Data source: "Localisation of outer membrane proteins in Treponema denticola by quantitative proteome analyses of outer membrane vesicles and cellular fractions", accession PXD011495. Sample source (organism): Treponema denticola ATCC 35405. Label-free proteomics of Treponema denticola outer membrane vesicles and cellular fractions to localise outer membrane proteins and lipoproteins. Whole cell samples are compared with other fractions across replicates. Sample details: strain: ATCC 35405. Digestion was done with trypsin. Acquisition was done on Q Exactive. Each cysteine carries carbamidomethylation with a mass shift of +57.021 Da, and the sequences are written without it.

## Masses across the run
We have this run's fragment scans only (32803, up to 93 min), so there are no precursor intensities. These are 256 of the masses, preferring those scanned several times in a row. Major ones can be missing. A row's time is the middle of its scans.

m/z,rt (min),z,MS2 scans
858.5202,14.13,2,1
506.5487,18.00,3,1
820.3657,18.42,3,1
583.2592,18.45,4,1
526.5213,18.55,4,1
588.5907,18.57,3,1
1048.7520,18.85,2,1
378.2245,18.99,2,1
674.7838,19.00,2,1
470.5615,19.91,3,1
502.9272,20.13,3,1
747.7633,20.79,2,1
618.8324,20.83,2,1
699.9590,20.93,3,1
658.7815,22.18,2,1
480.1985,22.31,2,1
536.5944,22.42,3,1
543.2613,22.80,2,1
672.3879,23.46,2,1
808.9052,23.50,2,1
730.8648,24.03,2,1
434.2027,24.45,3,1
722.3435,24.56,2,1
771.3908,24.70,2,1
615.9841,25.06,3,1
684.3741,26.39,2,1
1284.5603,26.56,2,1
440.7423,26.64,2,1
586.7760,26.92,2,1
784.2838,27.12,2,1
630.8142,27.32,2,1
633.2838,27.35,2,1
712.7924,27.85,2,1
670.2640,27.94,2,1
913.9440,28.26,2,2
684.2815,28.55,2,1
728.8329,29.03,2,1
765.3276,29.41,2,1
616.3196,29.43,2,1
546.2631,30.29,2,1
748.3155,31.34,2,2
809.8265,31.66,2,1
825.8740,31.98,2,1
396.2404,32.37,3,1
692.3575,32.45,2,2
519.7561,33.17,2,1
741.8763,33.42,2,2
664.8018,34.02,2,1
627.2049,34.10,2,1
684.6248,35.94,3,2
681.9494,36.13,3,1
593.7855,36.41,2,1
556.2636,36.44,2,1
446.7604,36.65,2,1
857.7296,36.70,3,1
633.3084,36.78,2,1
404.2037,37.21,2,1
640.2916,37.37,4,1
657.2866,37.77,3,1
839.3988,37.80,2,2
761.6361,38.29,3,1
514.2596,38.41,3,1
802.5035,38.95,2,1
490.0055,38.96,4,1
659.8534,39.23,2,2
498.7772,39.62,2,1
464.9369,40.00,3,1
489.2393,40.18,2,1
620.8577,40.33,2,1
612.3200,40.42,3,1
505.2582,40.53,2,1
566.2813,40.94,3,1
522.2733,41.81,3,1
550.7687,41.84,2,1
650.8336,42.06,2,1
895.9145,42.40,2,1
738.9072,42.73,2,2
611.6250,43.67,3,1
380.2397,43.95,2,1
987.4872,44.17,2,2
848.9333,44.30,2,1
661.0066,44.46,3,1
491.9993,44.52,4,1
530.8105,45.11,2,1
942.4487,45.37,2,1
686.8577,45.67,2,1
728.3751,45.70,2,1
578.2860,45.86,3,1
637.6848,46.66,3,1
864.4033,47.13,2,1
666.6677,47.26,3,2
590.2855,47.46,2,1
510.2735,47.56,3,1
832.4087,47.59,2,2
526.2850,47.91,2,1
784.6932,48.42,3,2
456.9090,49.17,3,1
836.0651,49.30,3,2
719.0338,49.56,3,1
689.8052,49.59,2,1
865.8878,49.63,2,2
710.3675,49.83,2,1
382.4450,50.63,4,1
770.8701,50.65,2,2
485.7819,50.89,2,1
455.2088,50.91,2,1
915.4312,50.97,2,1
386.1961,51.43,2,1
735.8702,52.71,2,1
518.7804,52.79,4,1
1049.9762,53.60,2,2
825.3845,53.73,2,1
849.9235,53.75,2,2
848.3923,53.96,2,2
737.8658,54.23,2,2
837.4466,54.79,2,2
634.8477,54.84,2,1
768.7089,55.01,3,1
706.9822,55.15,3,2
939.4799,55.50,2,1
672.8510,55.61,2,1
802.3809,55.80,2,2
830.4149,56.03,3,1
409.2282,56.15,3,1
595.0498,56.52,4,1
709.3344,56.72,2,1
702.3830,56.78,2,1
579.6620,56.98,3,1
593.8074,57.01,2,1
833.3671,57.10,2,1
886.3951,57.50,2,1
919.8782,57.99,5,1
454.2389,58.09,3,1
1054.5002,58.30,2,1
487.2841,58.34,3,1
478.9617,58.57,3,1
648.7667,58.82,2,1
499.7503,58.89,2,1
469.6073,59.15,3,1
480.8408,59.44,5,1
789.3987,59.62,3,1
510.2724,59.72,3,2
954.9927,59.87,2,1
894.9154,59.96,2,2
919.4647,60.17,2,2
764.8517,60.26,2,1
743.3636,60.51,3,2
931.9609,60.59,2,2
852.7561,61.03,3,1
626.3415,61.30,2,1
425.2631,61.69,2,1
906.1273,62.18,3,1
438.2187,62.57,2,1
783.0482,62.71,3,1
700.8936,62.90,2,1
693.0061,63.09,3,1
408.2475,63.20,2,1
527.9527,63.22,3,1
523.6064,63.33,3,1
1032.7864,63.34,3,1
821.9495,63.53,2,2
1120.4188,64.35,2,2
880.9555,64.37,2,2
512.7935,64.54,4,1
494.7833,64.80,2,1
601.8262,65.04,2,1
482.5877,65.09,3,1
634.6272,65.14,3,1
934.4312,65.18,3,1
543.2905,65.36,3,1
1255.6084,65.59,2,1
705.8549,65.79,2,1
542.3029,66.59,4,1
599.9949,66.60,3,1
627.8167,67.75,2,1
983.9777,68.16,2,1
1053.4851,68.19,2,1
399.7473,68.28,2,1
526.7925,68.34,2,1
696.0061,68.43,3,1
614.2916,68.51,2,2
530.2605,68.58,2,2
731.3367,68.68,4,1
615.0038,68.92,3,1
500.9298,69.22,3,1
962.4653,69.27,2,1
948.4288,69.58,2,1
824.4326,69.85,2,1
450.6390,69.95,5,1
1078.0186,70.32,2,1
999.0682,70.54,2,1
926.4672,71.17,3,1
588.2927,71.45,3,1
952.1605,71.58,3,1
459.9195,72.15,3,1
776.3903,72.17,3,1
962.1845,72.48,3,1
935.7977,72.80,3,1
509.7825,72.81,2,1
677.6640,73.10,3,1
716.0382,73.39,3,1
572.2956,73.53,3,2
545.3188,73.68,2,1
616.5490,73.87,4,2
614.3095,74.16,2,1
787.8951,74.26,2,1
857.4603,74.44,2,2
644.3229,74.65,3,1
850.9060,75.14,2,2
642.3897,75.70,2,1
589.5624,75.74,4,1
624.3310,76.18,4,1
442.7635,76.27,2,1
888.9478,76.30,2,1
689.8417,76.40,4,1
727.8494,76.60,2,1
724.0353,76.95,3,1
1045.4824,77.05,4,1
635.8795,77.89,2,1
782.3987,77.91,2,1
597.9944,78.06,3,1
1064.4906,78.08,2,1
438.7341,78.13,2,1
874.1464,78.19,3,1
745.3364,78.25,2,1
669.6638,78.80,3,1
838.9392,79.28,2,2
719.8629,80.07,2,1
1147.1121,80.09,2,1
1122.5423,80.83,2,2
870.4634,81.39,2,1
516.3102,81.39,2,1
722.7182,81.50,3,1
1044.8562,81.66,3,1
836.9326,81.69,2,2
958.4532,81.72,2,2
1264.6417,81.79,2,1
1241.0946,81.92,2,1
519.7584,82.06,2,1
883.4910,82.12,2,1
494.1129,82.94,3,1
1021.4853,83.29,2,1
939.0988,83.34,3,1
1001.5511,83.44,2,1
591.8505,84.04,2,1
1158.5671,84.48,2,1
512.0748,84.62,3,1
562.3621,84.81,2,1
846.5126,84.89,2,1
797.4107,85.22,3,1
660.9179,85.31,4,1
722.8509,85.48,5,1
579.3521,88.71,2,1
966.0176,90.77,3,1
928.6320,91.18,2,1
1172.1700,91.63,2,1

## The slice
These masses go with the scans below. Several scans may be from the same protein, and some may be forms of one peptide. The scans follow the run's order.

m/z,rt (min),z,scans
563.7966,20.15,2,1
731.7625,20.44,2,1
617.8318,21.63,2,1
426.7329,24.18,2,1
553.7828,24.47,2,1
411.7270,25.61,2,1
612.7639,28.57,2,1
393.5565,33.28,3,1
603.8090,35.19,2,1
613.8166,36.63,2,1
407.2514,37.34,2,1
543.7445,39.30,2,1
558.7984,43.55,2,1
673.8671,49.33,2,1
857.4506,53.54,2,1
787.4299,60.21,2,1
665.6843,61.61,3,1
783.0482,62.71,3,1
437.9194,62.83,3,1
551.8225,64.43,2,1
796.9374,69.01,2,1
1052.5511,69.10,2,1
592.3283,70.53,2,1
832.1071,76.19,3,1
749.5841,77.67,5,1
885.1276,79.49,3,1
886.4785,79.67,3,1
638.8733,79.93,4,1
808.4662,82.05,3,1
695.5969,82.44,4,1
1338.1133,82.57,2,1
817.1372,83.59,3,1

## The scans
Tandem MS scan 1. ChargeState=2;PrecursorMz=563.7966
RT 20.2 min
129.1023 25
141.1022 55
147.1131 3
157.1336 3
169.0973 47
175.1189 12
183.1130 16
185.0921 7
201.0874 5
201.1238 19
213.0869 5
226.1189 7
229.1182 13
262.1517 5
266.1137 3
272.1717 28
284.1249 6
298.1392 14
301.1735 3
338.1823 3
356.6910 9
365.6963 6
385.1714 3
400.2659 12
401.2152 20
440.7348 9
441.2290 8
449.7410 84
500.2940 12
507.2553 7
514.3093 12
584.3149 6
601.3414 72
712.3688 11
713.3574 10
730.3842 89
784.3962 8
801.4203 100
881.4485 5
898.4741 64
What each peak is:
ion	m/z
y1	175.1189
y2	272.1717
y3	400.2659
y4	514.3093
y5	601.3414
y5++	301.1735
y6	730.3842
y6++	365.6963
y7	801.4203
y7++	401.2152
y8	898.4741
y8++	449.7410
y9++	507.2553
b2	229.1182
y5-NH3	584.3149
y6-H2O	712.3688
y6-NH3	713.3574
y6-H2O++	356.6910
y7-NH3	784.3962
y8-NH3	881.4485
y8-H2O++	440.7348
y8-NH3++	441.2290
a2	201.1238
int. PA-CO	141.1022
int. PA	169.0973
int. DP-CO	185.0921
int. AE	201.0874
int. DP	213.0869
int. DPA	284.1249
int. PAE	298.1392
int. PAES	385.1714
Interpretation: LDPAESNKPR
Confidence: 0.99

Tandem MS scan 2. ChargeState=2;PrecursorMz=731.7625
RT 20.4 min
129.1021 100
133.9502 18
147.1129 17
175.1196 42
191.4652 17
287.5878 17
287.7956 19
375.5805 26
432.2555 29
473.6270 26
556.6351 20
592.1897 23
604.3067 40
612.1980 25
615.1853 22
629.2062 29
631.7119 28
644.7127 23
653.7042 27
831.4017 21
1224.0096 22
What each peak is: -
Interpretation: unidentified

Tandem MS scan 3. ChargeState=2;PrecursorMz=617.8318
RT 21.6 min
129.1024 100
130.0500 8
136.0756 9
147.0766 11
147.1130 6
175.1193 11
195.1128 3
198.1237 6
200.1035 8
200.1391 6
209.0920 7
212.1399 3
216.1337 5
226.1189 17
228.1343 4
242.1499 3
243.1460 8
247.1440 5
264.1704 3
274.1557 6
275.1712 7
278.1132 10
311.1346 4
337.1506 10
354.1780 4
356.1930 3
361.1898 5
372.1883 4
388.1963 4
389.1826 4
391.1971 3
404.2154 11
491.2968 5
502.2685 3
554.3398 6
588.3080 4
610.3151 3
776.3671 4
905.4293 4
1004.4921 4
What each peak is:
ion	m/z
y1	147.0766
y2	275.1712
y5	588.3080
y1-NH3	130.0500
y3-NH3	372.1883
b2-H2O	274.1557
b3-H2O	388.1963
b3-NH3	389.1826
b4-NH3	502.2685
a2	264.1704
Y immonium	136.0756
Interpretation: KYNIQAQNKQ
Confidence: 0.90

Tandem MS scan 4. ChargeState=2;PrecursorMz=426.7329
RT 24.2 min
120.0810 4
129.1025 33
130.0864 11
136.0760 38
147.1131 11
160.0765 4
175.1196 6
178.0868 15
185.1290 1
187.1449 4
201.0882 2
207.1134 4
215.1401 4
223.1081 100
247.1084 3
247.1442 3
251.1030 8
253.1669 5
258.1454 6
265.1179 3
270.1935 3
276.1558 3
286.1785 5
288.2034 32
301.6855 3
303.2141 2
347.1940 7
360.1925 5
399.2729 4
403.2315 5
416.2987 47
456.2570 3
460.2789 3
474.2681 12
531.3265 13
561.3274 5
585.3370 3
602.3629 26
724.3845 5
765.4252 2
What each peak is:
ion	m/z
y1	147.1131
y2	303.2141
y3	416.2987
y4	531.3265
y5	602.3629
y5++	301.6855
y6	765.4252
b2	251.1030
y1-H2O	129.1025
y1-NH3	130.0864
y3-NH3	399.2729
y5-NH3	585.3370
a2	223.1081
int. LR	270.1935
int. ADLR	456.2570
Y immonium	136.0760
Interpretation: SYADLRK
Confidence: 0.99

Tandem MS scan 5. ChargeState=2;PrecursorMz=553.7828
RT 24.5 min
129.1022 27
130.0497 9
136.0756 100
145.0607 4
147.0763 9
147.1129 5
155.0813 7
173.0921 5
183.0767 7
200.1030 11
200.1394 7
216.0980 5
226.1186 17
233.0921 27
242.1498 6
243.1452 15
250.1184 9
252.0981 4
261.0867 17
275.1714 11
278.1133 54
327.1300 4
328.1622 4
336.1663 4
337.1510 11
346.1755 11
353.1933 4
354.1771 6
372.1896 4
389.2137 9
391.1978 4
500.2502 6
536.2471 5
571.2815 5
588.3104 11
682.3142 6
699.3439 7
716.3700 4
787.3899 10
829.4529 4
Against scan 3, the neutral mass is about 128.10 Da lighter. Recurring here: scan 3's y1, y2 and y5.
What each peak is:
ion	m/z
y1	147.0763
y2	275.1714
y3	389.2137
y5	588.3104
y6	716.3700
y7	829.4529
b2	278.1133
b3	391.1978
y1-NH3	130.0497
y3-NH3	372.1896
y4-NH3	500.2502
y5-NH3	571.2815
y6-NH3	699.3439
b2-NH3	261.0867
a2	250.1184
int. QA	200.1030
int. IQ	242.1498
int. NK	243.1452
int. QAQ	328.1622
Y immonium	136.0756
Interpretation: YNIQAQNKQ
Confidence: 0.99

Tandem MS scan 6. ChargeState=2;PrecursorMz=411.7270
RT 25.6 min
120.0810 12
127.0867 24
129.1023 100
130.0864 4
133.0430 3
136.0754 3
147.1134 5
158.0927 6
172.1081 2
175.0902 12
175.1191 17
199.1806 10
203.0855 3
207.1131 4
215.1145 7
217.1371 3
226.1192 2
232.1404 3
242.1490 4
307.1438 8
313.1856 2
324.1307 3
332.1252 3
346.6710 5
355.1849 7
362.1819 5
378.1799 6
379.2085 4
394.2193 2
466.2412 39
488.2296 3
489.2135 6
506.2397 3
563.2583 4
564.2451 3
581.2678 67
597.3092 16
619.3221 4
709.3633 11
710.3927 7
What each peak is:
ion	m/z
y1	175.1191
y2	232.1404
y3	379.2085
y4	466.2412
y5	581.2678
y6	709.3633
y6++	355.1849
y1-NH3	158.0927
y2-NH3	215.1145
y3-NH3	362.1819
y5-H2O	563.2583
y5-NH3	564.2451
y6-NH3++	346.6710
F immonium	120.0810
Interpretation: LKDSFGR
Confidence: 0.99

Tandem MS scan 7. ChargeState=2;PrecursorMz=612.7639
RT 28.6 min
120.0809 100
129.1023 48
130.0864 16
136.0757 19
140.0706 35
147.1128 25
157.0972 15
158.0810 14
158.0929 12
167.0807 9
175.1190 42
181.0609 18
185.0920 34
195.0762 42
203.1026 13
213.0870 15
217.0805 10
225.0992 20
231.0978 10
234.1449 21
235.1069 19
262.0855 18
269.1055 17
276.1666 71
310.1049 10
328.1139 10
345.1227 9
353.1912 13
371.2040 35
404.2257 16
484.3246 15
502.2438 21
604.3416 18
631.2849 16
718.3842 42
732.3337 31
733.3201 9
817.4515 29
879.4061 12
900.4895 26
What each peak is:
ion	m/z
y1	147.1128
y2	234.1449
y3	371.2040
y4	502.2438
y5	631.2849
y6	732.3337
y7	879.4061
b2	231.0978
y1-H2O	129.1023
y1-NH3	130.0864
y3-H2O	353.1912
b2-H2O	213.0870
b3-H2O	328.1139
a2	203.1026
F immonium	120.0809
Interpretation: ETDFTEMHSK
Confidence: 0.99

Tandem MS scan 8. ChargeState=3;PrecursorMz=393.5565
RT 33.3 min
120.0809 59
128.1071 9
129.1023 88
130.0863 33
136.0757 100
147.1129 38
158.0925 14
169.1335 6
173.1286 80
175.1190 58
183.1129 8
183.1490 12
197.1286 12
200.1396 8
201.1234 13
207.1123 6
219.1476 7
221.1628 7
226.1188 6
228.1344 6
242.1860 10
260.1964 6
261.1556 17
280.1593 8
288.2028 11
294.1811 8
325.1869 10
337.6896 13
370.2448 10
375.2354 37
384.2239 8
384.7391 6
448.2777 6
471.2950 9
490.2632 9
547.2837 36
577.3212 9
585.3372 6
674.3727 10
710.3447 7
What each peak is:
ion	m/z
y1	175.1190
y2	288.2028
y3	375.2354
y4	490.2632
y5	547.2837
y6	710.3447
b2	242.1860
b3	370.2448
y1-NH3	158.0925
Y immonium	136.0757
Interpretation: LKQVYGDSLR
Confidence: 0.99

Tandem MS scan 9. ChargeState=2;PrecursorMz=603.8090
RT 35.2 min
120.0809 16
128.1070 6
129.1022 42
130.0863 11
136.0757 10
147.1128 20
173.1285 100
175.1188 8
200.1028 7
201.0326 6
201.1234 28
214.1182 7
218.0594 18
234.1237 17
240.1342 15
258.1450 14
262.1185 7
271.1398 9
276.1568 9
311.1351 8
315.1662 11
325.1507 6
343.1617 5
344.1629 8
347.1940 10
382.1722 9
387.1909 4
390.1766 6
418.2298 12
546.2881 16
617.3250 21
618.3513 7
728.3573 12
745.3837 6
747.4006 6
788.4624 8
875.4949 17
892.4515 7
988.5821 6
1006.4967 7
What each peak is:
ion	m/z
y1	147.1128
y2	276.1568
y3	347.1940
y4	418.2298
y6	546.2881
y7	617.3250
y8	745.3837
y9	892.4515
y10	1006.4967
b2	201.1234
b3	315.1662
y1-H2O	129.1022
y1-NH3	130.0863
y2-H2O	258.1450
y8-NH3	728.3573
a2	173.1285
int. QA	200.1028
int. VN	214.1182
int. NF-CO	234.1237
int. NF	262.1185
int. AGAA	271.1398
int. AAAE	343.1617
int. NFQ	390.1766
F immonium	120.0809
Interpretation: TVNFQAGAAAEK
Confidence: 0.99

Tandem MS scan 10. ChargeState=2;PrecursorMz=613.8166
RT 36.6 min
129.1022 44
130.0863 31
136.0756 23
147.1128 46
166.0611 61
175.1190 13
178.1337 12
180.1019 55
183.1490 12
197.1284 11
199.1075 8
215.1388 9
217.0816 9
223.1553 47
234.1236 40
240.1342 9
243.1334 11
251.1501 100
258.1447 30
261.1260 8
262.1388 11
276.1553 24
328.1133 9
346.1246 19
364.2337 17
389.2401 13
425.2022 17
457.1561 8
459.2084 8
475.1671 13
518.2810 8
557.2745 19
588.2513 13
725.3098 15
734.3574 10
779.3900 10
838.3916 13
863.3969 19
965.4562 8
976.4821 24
What each peak is:
ion	m/z
y1	147.1128
y2	276.1553
y3	389.2401
y4	518.2810
y6	734.3574
y7	863.3969
y8	976.4821
y9++	557.2745
b2	251.1501
b3	364.2337
b7	838.3916
y1-H2O	129.1022
y1-NH3	130.0863
y2-H2O	258.1447
a2	223.1553
int. IE-CO	215.1388
int. ES	217.0816
int. IE	243.1334
int. ESE-H2O	328.1133
int. ESE	346.1246
int. IESE	459.2084
int. ESEE	475.1671
Interpretation: IHIESEEIEK
Confidence: 0.99

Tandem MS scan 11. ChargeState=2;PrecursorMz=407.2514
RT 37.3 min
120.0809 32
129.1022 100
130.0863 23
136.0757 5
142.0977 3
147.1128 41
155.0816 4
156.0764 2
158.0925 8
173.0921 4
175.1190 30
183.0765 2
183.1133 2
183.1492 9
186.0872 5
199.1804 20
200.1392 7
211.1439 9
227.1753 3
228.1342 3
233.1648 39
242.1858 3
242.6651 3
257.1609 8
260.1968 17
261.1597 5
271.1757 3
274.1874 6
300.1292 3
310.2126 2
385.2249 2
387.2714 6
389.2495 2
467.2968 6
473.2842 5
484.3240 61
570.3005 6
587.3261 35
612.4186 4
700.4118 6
What each peak is:
ion	m/z
y1	175.1190
y4	473.2842
y5	587.3261
y6	700.4118
b2	227.1753
y1-NH3	158.0925
y2-NH3	271.1757
y5-NH3	570.3005
a2	199.1804
int. NAN	300.1292
Interpretation: LINANLR
Confidence: 0.99

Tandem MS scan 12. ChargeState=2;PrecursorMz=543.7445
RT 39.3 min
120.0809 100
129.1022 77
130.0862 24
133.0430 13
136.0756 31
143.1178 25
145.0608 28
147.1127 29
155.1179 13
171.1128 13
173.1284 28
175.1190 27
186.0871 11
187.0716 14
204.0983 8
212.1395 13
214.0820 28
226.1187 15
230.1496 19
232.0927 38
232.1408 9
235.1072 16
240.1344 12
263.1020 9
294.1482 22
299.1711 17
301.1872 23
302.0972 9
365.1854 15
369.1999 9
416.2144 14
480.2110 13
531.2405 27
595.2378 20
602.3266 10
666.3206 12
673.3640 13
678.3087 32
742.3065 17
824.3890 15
What each peak is:
ion	m/z
y1	175.1190
y6	666.3206
y8	824.3890
b2	263.1020
a2	235.1072
F immonium	120.0809
Interpretation: FDGTGAEFSR
Confidence: 0.90

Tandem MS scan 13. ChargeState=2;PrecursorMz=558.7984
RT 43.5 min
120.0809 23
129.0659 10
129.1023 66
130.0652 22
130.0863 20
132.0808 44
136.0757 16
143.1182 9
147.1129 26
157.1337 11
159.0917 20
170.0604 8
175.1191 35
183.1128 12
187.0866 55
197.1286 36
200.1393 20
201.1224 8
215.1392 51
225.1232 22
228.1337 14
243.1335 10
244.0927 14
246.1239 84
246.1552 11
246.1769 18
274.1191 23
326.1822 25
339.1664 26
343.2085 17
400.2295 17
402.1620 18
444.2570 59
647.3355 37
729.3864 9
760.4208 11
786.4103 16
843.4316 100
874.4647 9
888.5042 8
What each peak is:
ion	m/z
y1	147.1129
y6	647.3355
y7	760.4208
y8	874.4647
b2	243.1335
y1-H2O	129.1023
y1-NH3	130.0863
b2-H2O	225.1232
b3-H2O	339.1664
a2	215.1392
int. SANE	402.1620
Interpretation: ELNISANEVK
Confidence: 0.99
Probable co-eluting peptide: SWGGGIDTPAR, charge 2, m/z 558.78; its peaks: y1 175.1191, y2 246.1552, b2 274.1191, y3 343.2085, y4 444.2570, y7 729.3864, y8 786.4103, y9 843.4316

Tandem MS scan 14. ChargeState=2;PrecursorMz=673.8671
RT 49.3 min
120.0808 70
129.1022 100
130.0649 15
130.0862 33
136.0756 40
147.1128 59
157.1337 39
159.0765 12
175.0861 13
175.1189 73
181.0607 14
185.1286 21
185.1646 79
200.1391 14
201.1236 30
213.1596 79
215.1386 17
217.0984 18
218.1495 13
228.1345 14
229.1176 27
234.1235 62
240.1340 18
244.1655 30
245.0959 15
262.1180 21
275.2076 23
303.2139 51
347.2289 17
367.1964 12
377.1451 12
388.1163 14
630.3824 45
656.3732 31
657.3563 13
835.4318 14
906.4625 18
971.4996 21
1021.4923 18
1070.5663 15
What each peak is:
ion	m/z
y1	147.1128
y3	347.2289
y6	630.3824
y8	906.4625
b2	213.1596
y1-H2O	129.1022
y1-NH3	130.0862
y9-CH4SO	971.4996
y10-CH4SO	1070.5663
a2	185.1646
Interpretation: VLVEEM(ox)PSVTVK
Confidence: 0.90

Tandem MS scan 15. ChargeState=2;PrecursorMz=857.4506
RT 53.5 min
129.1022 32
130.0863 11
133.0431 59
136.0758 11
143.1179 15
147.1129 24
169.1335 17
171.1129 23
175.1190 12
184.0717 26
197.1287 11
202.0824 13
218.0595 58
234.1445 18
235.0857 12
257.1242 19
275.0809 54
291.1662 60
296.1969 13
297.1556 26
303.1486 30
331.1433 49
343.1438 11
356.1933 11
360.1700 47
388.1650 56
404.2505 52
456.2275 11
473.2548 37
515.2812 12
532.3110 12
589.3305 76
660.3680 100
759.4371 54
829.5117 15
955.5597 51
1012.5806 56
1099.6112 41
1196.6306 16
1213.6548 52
What each peak is:
ion	m/z
y1	147.1129
y2	234.1445
y3	291.1662
y4	404.2505
y5	532.3110
y6	589.3305
y7	660.3680
y8	759.4371
y10	955.5597
y11	1012.5806
y12	1099.6112
y13	1213.6548
b2	171.1129
b3	331.1433
b4	388.1650
y1-H2O	129.1022
y1-NH3	130.0863
y5-NH3	515.2812
y13-NH3	1196.6306
a2	143.1179
a3	303.1486
a4	360.1700
int. PV-CO	169.1335
int. NS-H2O	184.0717
int. PV	197.1287
int. NS	202.0824
int. GC	218.0595
int. AGQ	257.1242
int. GCG	275.0809
int. PVV	296.1969
int. VAGQ	356.1933
C(cam) immonium	133.0431
Interpretation: IGCGINSGPVVAGQIGSK
Confidence: 0.99

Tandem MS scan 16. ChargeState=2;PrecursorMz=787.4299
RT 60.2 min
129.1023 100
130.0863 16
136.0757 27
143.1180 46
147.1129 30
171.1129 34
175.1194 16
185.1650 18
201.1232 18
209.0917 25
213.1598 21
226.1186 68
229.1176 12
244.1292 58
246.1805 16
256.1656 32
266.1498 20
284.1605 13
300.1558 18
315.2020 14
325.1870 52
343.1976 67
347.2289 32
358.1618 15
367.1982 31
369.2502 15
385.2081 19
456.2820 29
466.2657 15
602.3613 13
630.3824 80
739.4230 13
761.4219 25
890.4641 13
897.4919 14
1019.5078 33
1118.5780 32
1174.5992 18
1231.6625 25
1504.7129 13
Relative to scan 14, this peptide measures about 227.13 Da heavier. Shared peaks include that scan's y1, y3 and y6.
What each peak is:
ion	m/z
y1	147.1129
y2	246.1805
y3	347.2289
y6	630.3824
y7	761.4219
y8	890.4641
y9	1019.5078
y10	1118.5780
y11	1231.6625
b2	244.1292
b3	343.1976
b4	456.2820
y1-H2O	129.1023
y1-NH3	130.0863
b2-H2O	226.1186
b3-H2O	325.1870
a3	315.2020
int. VL-CO	185.1650
int. VT	201.1232
int. VL	213.1598
int. VE	229.1176
int. PSV-H2O	266.1498
int. PSV	284.1605
int. VEE	358.1618
int. PSVT	385.2081
Interpretation: DKVLVEEMPSVTVK
Confidence: 0.99

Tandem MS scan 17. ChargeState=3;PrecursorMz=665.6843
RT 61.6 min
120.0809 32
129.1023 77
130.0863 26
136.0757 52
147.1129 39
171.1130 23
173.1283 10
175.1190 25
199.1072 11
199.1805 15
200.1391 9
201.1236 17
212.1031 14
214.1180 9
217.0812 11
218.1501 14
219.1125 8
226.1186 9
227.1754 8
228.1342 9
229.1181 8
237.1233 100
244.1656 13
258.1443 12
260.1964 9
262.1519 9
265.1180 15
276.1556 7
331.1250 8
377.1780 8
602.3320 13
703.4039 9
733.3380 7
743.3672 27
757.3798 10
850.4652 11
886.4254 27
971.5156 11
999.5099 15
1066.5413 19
What each peak is:
ion	m/z
y1	147.1129
y2	276.1556
y6	733.3380
y13++	757.3798
b2	171.1130
y1-H2O	129.1023
y1-NH3	130.0863
y2-H2O	258.1443
Interpretation: LGIPTPNLNKVDVNEDEK
Confidence: 0.90

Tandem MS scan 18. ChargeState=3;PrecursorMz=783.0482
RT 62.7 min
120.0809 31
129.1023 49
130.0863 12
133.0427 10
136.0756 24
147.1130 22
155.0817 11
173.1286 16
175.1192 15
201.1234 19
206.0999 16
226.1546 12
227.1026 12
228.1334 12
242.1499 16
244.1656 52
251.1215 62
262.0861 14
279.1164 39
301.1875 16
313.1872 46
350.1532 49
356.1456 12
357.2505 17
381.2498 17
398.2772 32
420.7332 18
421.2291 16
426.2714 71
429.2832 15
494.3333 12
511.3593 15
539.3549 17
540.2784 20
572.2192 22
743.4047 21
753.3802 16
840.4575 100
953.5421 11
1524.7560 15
What each peak is:
ion	m/z
y1	147.1130
y2	244.1656
y3	301.1875
y4	429.2832
y8	743.4047
y9	840.4575
y9++	420.7332
y10	953.5421
y15	1524.7560
b2	279.1164
b3	350.1532
y1-H2O	129.1023
y1-NH3	130.0863
y2-H2O	226.1546
a2	251.1215
int. PG	155.0817
int. PE	227.1026
int. IN	228.1334
int. NM(ox)	262.0861
int. PEE	356.1456
int. PGAGEK	540.2784
int. PEETD	572.2192
F immonium	120.0809
Interpretation: MFAVINM(ox)PEETDIPGAGEKGPK
Confidence: 0.90

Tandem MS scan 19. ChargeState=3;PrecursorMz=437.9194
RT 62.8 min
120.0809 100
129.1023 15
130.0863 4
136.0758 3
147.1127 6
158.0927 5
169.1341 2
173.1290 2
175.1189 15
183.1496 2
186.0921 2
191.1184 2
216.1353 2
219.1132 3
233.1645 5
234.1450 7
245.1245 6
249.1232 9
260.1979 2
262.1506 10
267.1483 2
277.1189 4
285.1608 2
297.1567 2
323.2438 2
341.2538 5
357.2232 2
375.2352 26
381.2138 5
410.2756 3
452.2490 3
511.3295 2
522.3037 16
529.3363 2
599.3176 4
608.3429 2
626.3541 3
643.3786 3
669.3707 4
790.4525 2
What each peak is:
ion	m/z
y1	175.1189
y2	262.1506
y3	375.2352
y4	522.3037
y5	669.3707
b3	341.2538
b5	529.3363
b6	643.3786
b7	790.4525
y1-NH3	158.0927
y2-NH3	245.1245
y3-H2O	357.2232
b3-H2O	323.2438
b4-H2O	410.2756
b5-H2O	511.3295
b6-NH3	626.3541
F immonium	120.0809
Interpretation: KLVSTNFFLSR
Confidence: 0.99

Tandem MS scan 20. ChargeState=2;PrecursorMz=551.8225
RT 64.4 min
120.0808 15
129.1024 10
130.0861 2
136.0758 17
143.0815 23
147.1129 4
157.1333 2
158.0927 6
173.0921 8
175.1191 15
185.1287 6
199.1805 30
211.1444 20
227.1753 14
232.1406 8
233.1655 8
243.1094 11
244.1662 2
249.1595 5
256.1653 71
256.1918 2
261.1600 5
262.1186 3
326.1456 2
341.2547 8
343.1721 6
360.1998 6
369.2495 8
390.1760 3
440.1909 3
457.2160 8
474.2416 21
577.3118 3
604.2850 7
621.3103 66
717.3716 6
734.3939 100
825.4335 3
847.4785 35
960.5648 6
What each peak is:
ion	m/z
y1	175.1191
y2	232.1406
y3	360.1998
y4	474.2416
y5	621.3103
y6	734.3939
y7	847.4785
y8	960.5648
b2	143.0815
b3	256.1653
b4	369.2495
y1-NH3	158.0927
y3-NH3	343.1721
y4-NH3	457.2160
y5-NH3	604.2850
y6-NH3	717.3716
a4	341.2547
int. AL-CO	157.1333
int. AL	185.1287
int. LI-CO	199.1805
int. LI	227.1753
int. IF-CO	233.1655
int. NQ	243.1094
int. IF	261.1600
int. FN	262.1186
int. FNQ	390.1760
F immonium	120.0808
Interpretation: AALIIFNQGR
Confidence: 0.99

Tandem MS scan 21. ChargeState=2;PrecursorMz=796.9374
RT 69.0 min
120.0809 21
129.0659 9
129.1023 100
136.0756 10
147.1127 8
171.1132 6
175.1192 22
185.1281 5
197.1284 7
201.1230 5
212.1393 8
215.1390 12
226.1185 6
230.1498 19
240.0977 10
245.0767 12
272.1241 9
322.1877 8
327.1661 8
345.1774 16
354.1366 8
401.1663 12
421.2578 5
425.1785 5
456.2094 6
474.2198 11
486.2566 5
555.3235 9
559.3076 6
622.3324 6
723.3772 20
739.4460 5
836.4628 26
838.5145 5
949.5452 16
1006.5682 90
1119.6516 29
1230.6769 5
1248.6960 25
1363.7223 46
What each peak is:
ion	m/z
y1	175.1192
y3	421.2578
y5	622.3324
y6	723.3772
y7	836.4628
y8	949.5452
y9	1006.5682
y10	1119.6516
y11	1248.6960
y12	1363.7223
b2	230.1498
b3	345.1774
b4	474.2198
y11-H2O	1230.6769
b2-H2O	212.1393
b3-H2O	327.1661
b4-H2O	456.2094
int. IG	171.1132
int. LT-H2O	197.1284
int. LT	215.1390
int. DE	245.0767
int. KDEI	486.2566
F immonium	120.0809
Interpretation: TKDEIGLLTNSFVR
Confidence: 0.99

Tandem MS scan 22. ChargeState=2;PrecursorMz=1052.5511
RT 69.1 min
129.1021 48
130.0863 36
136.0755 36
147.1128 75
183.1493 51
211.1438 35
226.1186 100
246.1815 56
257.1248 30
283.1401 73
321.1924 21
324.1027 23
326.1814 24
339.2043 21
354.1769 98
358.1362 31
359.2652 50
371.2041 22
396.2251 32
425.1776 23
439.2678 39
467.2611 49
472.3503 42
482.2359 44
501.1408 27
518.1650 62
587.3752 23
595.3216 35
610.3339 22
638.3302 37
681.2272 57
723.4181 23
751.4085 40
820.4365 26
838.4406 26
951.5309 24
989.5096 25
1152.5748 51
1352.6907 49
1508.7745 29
What each peak is:
ion	m/z
y1	147.1128
y2	246.1815
y3	359.2652
y4	472.3503
y5	587.3752
y8	989.5096
y9	1152.5748
y11	1352.6907
y13	1508.7745
b2	211.1438
b3	339.2043
b4	396.2251
b5	467.2611
b6	595.3216
b8	751.4085
b9	838.4406
b10	951.5309
y1-H2O	129.1021
y1-NH3	130.0863
b3-H2O	321.1924
b9-H2O	820.4365
a2	183.1493
a5	439.2678
a8	723.4181
int. PQ	226.1186
int. QGA	257.1248
int. PQG	283.1401
int. YC	324.1027
int. PQGA	354.1769
int. NQD	358.1362
int. PQGAQ	482.2359
int. CNQD	518.1650
Y immonium	136.0755
Interpretation: LPQGAQGVSIYCNQDILVK as its M+1 isotope
Confidence: 0.98

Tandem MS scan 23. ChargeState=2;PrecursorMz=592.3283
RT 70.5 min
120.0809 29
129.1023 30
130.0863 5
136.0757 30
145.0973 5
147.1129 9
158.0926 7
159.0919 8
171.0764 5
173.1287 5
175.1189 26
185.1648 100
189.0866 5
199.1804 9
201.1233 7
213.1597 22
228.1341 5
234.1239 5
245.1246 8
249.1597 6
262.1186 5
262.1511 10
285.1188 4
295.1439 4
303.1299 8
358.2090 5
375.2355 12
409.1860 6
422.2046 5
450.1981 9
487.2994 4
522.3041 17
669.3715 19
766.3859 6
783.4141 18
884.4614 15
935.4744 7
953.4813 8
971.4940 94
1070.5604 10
Compared with scan 19, this peptide measures about 128.09 Da lighter. Shared peaks include scan 19's y1, y2, y3, y4 and y5. Shifted by that mass: that scan's b3 to 213.1597 (b2 here).
What each peak is:
ion	m/z
y1	175.1189
y2	262.1511
y3	375.2355
y4	522.3041
y5	669.3715
y6	783.4141
y7	884.4614
y8	971.4940
y9	1070.5604
b2	213.1597
y1-NH3	158.0926
y2-NH3	245.1246
y3-NH3	358.2090
y6-NH3	766.3859
y8-H2O	953.4813
a2	185.1648
int. ST-H2O	171.0764
int. LS-CO	173.1287
int. ST	189.0866
int. LS	201.1233
int. NF-CO	234.1239
int. NF	262.1186
int. STN-H2O	285.1188
int. FF	295.1439
int. STN	303.1299
int. NFF	409.1860
int. STNF	450.1981
F immonium	120.0809
Interpretation: LVSTNFFLSR
Confidence: 0.99

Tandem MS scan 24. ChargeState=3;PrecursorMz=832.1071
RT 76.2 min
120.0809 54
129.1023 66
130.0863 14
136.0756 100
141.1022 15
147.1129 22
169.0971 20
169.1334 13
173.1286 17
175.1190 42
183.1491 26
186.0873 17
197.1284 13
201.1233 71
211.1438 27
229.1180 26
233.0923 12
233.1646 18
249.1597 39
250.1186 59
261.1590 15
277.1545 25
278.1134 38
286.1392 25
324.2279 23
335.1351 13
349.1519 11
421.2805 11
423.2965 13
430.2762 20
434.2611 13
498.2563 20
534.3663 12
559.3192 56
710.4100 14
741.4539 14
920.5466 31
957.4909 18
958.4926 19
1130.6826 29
What each peak is:
ion	m/z
y1	147.1129
y4	434.2611
b2	277.1545
y1-H2O	129.1023
y1-NH3	130.0863
a2	249.1597
Y immonium	136.0756
Interpretation: LYLQEIGKEDLLTADEEVSLSK as its M+1 isotope
Confidence: 0.45
Competing matches: other, probability 0.55

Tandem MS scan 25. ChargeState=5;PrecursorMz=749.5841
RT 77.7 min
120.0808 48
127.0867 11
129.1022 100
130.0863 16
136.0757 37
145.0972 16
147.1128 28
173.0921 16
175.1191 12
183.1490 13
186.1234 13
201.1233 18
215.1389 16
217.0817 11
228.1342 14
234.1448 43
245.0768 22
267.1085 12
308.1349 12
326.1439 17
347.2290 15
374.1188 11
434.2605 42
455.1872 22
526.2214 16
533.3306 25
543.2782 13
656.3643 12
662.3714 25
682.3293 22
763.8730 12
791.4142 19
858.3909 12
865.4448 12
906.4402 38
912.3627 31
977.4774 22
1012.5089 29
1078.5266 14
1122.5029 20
What each peak is:
ion	m/z
y1	147.1128
y2	234.1448
y3	347.2290
y4	434.2605
y5	533.3306
y6	662.3714
y7	791.4142
y8	906.4402
y9	977.4774
y10	1078.5266
b3	326.1439
b4	455.1872
b5	526.2214
b9	912.3627
b11	1122.5029
b14++	763.8730
y1-H2O	129.1022
y1-NH3	130.0863
b3-H2O	308.1349
int. TA-CO	145.0972
int. TA	173.0921
int. GK	186.1234
int. SL	201.1233
int. LT	215.1389
int. ED-CO	217.0817
int. AGV	228.1342
int. ED	245.0768
int. HE	267.1085
int. DEE	374.1188
Y immonium	136.0757
Interpretation: TSHEAGVDDPIKLYLQEIGKEDLLTADEEVSLSK as its M+1 isotope
Confidence: 0.90

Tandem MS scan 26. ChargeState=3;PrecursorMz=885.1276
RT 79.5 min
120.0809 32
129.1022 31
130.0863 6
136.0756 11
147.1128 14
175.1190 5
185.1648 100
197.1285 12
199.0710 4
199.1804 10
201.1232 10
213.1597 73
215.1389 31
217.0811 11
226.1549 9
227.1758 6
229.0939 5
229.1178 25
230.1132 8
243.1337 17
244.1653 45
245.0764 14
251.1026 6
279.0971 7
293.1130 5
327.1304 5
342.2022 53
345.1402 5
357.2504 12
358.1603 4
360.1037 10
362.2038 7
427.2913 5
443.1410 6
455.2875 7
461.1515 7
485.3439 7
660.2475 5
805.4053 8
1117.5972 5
What each peak is:
ion	m/z
y1	147.1128
y4	362.2038
y8	805.4053
y1-H2O	129.1022
y1-NH3	130.0863
F immonium	120.0809
Interpretation: EKGLDQGLVIFFSAETLSENIGTGK
Confidence: 0.60
Competing matches: other, probability 0.40

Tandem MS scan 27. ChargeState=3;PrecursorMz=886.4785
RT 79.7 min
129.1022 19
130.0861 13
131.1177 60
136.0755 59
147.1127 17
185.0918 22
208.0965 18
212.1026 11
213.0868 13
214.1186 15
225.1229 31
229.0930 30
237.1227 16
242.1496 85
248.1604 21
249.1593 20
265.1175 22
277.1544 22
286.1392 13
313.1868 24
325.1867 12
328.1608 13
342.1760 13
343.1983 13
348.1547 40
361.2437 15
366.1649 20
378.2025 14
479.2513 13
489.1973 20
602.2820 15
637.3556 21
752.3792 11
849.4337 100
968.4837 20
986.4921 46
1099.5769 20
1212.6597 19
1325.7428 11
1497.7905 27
What each peak is:
ion	m/z
y1	147.1127
y2	248.1604
y3	361.2437
y5	637.3556
y6	752.3792
y7	849.4337
y8	986.4921
y9	1099.5769
y10	1212.6597
y11	1325.7428
y13	1497.7905
b2	242.1496
b3	343.1983
y1-H2O	129.1022
y1-NH3	130.0861
y8-H2O	968.4837
b2-NH3	225.1229
b3-H2O	325.1867
int. PD-CO	185.0918
int. PD	213.0868
int. VN	214.1186
int. NN	229.0930
int. TY-CO	237.1227
int. YL-CO	249.1593
int. TY	265.1175
int. YL	277.1544
int. LGD	286.1392
int. VNN	328.1608
int. NNL	342.1760
int. TTY-H2O	348.1547
int. TTY	366.1649
int. TYL	378.2025
int. TTYL	479.2513
int. PDFE	489.1973
int. PDFEL	602.2820
Y immonium	136.0755
Interpretation: LQTTYLVNNLGDILIHPDFELTK
Confidence: 0.99

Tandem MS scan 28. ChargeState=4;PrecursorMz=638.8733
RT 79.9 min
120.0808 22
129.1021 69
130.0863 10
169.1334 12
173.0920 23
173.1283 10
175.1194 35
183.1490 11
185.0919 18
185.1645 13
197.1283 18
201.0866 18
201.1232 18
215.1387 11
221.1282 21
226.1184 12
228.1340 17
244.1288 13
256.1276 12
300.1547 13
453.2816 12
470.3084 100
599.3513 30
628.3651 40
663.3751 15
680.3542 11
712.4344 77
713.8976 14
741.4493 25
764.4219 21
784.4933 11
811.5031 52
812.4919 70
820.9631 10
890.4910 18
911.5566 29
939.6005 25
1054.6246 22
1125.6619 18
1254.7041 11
What each peak is:
ion	m/z
y1	175.1194
y4	470.3084
y5	599.3513
y6	712.4344
y7	811.5031
y8	939.6005
y9	1054.6246
y10	1125.6619
y11	1254.7041
y12++	663.3751
y14++	764.4219
y15++	820.9631
b6	628.3651
b7	741.4493
b8	812.4919
b9	911.5566
y4-NH3	453.2816
a8	784.4933
int. PV-CO	169.1334
int. TA	173.0920
int. IS-CO	173.1283
int. PV	197.1283
int. AE	201.0866
int. IS	201.1232
int. LT	215.1387
int. DK	244.1288
int. IAD	300.1547
Interpretation: KISIADLAVLTTAEADKVLEPVVR as its M+1 isotope
Confidence: 0.99

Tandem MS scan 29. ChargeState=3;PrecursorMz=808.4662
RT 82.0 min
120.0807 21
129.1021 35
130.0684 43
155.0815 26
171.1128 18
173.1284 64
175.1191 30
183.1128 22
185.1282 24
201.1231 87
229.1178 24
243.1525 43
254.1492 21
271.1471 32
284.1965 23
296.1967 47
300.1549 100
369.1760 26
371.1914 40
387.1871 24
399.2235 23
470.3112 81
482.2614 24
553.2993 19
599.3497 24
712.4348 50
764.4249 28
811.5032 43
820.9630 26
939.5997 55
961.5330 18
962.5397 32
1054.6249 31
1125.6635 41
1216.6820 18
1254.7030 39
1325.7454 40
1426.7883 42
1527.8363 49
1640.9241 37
What each peak is:
ion	m/z
y1	175.1191
y4	470.3112
y5	599.3497
y6	712.4348
y7	811.5032
y8	939.5997
y9	1054.6249
y10	1125.6635
y11	1254.7030
y12	1325.7454
y13	1426.7883
y14	1527.8363
y14++	764.4249
y15	1640.9241
y15++	820.9630
b2	201.1231
b2-H2O	183.1128
b3-H2O	296.1967
b5-H2O	482.2614
a2	173.1284
int. AV	171.1128
int. IA	185.1282
int. DL	229.1178
int. LAV	284.1965
int. IAD	300.1549
int. ADLA	371.1914
int. SIAD	387.1871
int. DLAV	399.2235
Interpretation: ISIADLAVLTTAEADKVLEPVVR
Confidence: 0.99

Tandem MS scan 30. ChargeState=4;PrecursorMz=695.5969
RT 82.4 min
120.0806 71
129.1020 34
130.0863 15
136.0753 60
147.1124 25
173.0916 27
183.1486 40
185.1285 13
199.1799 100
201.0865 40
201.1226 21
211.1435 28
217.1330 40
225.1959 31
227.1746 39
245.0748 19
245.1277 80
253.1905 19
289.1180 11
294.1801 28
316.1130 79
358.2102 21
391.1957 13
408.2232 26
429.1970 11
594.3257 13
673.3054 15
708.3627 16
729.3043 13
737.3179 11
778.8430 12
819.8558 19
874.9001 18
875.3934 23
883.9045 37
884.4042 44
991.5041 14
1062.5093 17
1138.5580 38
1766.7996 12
What each peak is: -
Interpretation: unidentified

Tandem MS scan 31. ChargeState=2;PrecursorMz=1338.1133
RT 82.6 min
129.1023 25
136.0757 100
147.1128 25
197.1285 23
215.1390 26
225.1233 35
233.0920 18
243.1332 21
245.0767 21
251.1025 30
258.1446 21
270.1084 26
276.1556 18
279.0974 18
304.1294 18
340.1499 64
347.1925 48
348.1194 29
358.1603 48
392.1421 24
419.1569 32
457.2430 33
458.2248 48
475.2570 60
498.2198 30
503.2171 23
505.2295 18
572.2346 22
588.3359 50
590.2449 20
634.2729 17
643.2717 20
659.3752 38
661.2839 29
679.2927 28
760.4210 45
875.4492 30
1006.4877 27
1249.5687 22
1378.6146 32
What each peak is:
ion	m/z
y1	147.1128
y2	276.1556
y3	347.1925
y5	588.3359
y6	659.3752
y7	760.4210
y8	875.4492
y9	1006.4877
y11	1249.5687
y12	1378.6146
b2	243.1332
b3	358.1603
b6	679.2927
y1-H2O	129.1023
y2-H2O	258.1446
y4-H2O	457.2430
y4-NH3	458.2248
b2-H2O	225.1233
b3-H2O	340.1499
b4-H2O	503.2171
b5-H2O	590.2449
b6-H2O	661.2839
a2	215.1390
int. YS-H2O	233.0920
int. DE	245.0767
int. YS	251.1025
int. DY	279.0974
int. MDT	348.1194
int. DEF	392.1421
int. MDTA	419.1569
int. IDEF	505.2295
Y immonium	136.0757
Interpretation: ELDYSAIDEFIENEMDTAIQAEK as its M+1 isotope
Confidence: 0.99

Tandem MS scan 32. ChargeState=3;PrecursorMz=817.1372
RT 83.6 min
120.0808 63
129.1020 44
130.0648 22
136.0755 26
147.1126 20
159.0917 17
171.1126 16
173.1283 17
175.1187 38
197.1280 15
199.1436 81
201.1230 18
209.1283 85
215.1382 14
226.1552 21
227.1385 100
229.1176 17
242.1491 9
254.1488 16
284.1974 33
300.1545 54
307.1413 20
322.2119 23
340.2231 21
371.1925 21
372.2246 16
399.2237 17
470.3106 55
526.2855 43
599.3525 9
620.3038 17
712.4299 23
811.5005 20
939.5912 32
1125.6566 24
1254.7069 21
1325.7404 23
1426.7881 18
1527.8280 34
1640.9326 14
Against scan 29, the neutral mass is about 26.01 Da heavier. Recurring here: scan 29's y7, y8, y10, y11, y12, y13, y14 and y15. Shifted by that mass: scan 29's b2 to 227.1385.
What each peak is:
ion	m/z
y1	175.1187
y4	470.3106
y5	599.3525
y6	712.4299
y7	811.5005
y8	939.5912
y10	1125.6566
y11	1254.7069
y12	1325.7404
y13	1426.7881
y14	1527.8280
y15	1640.9326
b2	227.1385
b3	340.2231
b5	526.2855
b2-H2O	209.1283
b3-H2O	322.2119
a2	199.1436
int. AV	171.1126
int. SI-CO	173.1283
int. PV	197.1280
int. SI	201.1230
int. LT	215.1382
int. DL	229.1176
int. LAV	284.1974
int. IAD	300.1545
int. ADLA	371.1925
int. DLAV	399.2237
Interpretation: (+26)-ISIADLAVLTTAEADKVLEPVVR
Confidence: 0.90

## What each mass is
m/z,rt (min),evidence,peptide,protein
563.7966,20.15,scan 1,LDPAESNKPR,rpoD
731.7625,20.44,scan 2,unknown,-
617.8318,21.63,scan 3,KYNIQAQNKQ,"Adenylate cyclase, putative (Q73L79)"
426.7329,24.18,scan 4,SYADLRK,rpoD
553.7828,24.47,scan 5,YNIQAQNKQ,"Adenylate cyclase, putative (Q73L79)"
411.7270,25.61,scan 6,LKDSFGR,"Adenylate cyclase, putative (Q73L79)"
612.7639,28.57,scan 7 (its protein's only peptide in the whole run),ETDFTEMHSK,"Precorrin-6Y C5,15-methyltransferase, putative (Q73K49) (rests on one peptide)"
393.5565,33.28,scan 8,LKQVYGDSLR,rpoD
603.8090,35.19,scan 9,TVNFQAGAAAEK,"Adenylate cyclase, putative (Q73L79)"
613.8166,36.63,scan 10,IHIESEEIEK,rpoD
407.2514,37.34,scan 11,LINANLR,rpoD
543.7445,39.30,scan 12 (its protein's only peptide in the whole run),FDGTGAEFSR,FeoA family protein (Q73L01) (rests on one peptide)
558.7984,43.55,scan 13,ELNISANEVK,rpoD
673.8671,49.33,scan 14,VLVEEM(ox)PSVTVK,"Adenylate cyclase, putative (Q73L79)"
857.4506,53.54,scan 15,IGCGINSGPVVAGQIGSK,"Adenylate cyclase, putative (Q73L79)"
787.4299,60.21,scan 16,DKVLVEEMPSVTVK,"Adenylate cyclase, putative (Q73L79)"
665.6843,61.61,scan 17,LGIPTPNLNKVDVNEDEK,"Adenylate cyclase, putative (Q73L79)"
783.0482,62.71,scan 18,MFAVINM(ox)PEETDIPGAGEKGPK,"Adenylate cyclase, putative (Q73L79)"
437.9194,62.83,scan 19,KLVSTNFFLSR,"Adenylate cyclase, putative (Q73L79)"
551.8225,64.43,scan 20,AALIIFNQGR,"Adenylate cyclase, putative (Q73L79)"
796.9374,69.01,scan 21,TKDEIGLLTNSFVR,"Adenylate cyclase, putative (Q73L79)"
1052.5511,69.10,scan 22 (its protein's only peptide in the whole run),LPQGAQGVSIYCNQDILVK as its M+1 isotope,Major capsid protein (Q73NK3) (rests on one peptide)
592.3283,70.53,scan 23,LVSTNFFLSR,"Adenylate cyclase, putative (Q73L79)"
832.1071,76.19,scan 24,LYLQEIGKEDLLTADEEVSLSK as its M+1 isotope (only a guess),"rpoD, if the peptide is right"
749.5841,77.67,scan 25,TSHEAGVDDPIKLYLQEIGKEDLLTADEEVSLSK as its M+1 isotope,rpoD
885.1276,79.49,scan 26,EKGLDQGLVIFFSAETLSENIGTGK (uncertain),"Adenylate cyclase, putative (Q73L79), if the peptide is right"
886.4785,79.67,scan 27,LQTTYLVNNLGDILIHPDFELTK,"Adenylate cyclase, putative (Q73L79)"
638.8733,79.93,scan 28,KISIADLAVLTTAEADKVLEPVVR as its M+1 isotope,"Adenylate cyclase, putative (Q73L79)"
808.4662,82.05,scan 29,ISIADLAVLTTAEADKVLEPVVR,"Adenylate cyclase, putative (Q73L79)"
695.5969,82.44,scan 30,unknown,-
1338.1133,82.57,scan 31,ELDYSAIDEFIENEMDTAIQAEK as its M+1 isotope,"Adenylate cyclase, putative (Q73L79)"
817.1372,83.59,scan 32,(+26)-ISIADLAVLTTAEADKVLEPVVR,"Adenylate cyclase, putative (Q73L79)"

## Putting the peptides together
- Scans 1, 4, 8, 10, 11, 13 and 25: 7 peptides of RNA polymerase sigma factor RpoD (rpoD, Q73N10). These scans cover residues 123-156, 190-199, 212-221, 266-275, 305-311, 328-337 and 385-391 of its 619 residues. Scan 24 may belong here too.
- Scans 3, 5, 6, 9, 14, 15, 16, 17, 18, 19, 20, 21, 23, 27, 28, 29, 31 and 32: 17 peptides of Adenylate cyclase, putative (TDE_1986, Q73L79). These scans cover residues 56-67, 124-157, 207-229, 269-292, 346-359, 370-376, 481-490, 500-517, 558-571, 579-600 and 609-636 of its 636 residues. Scan 26 may belong here too.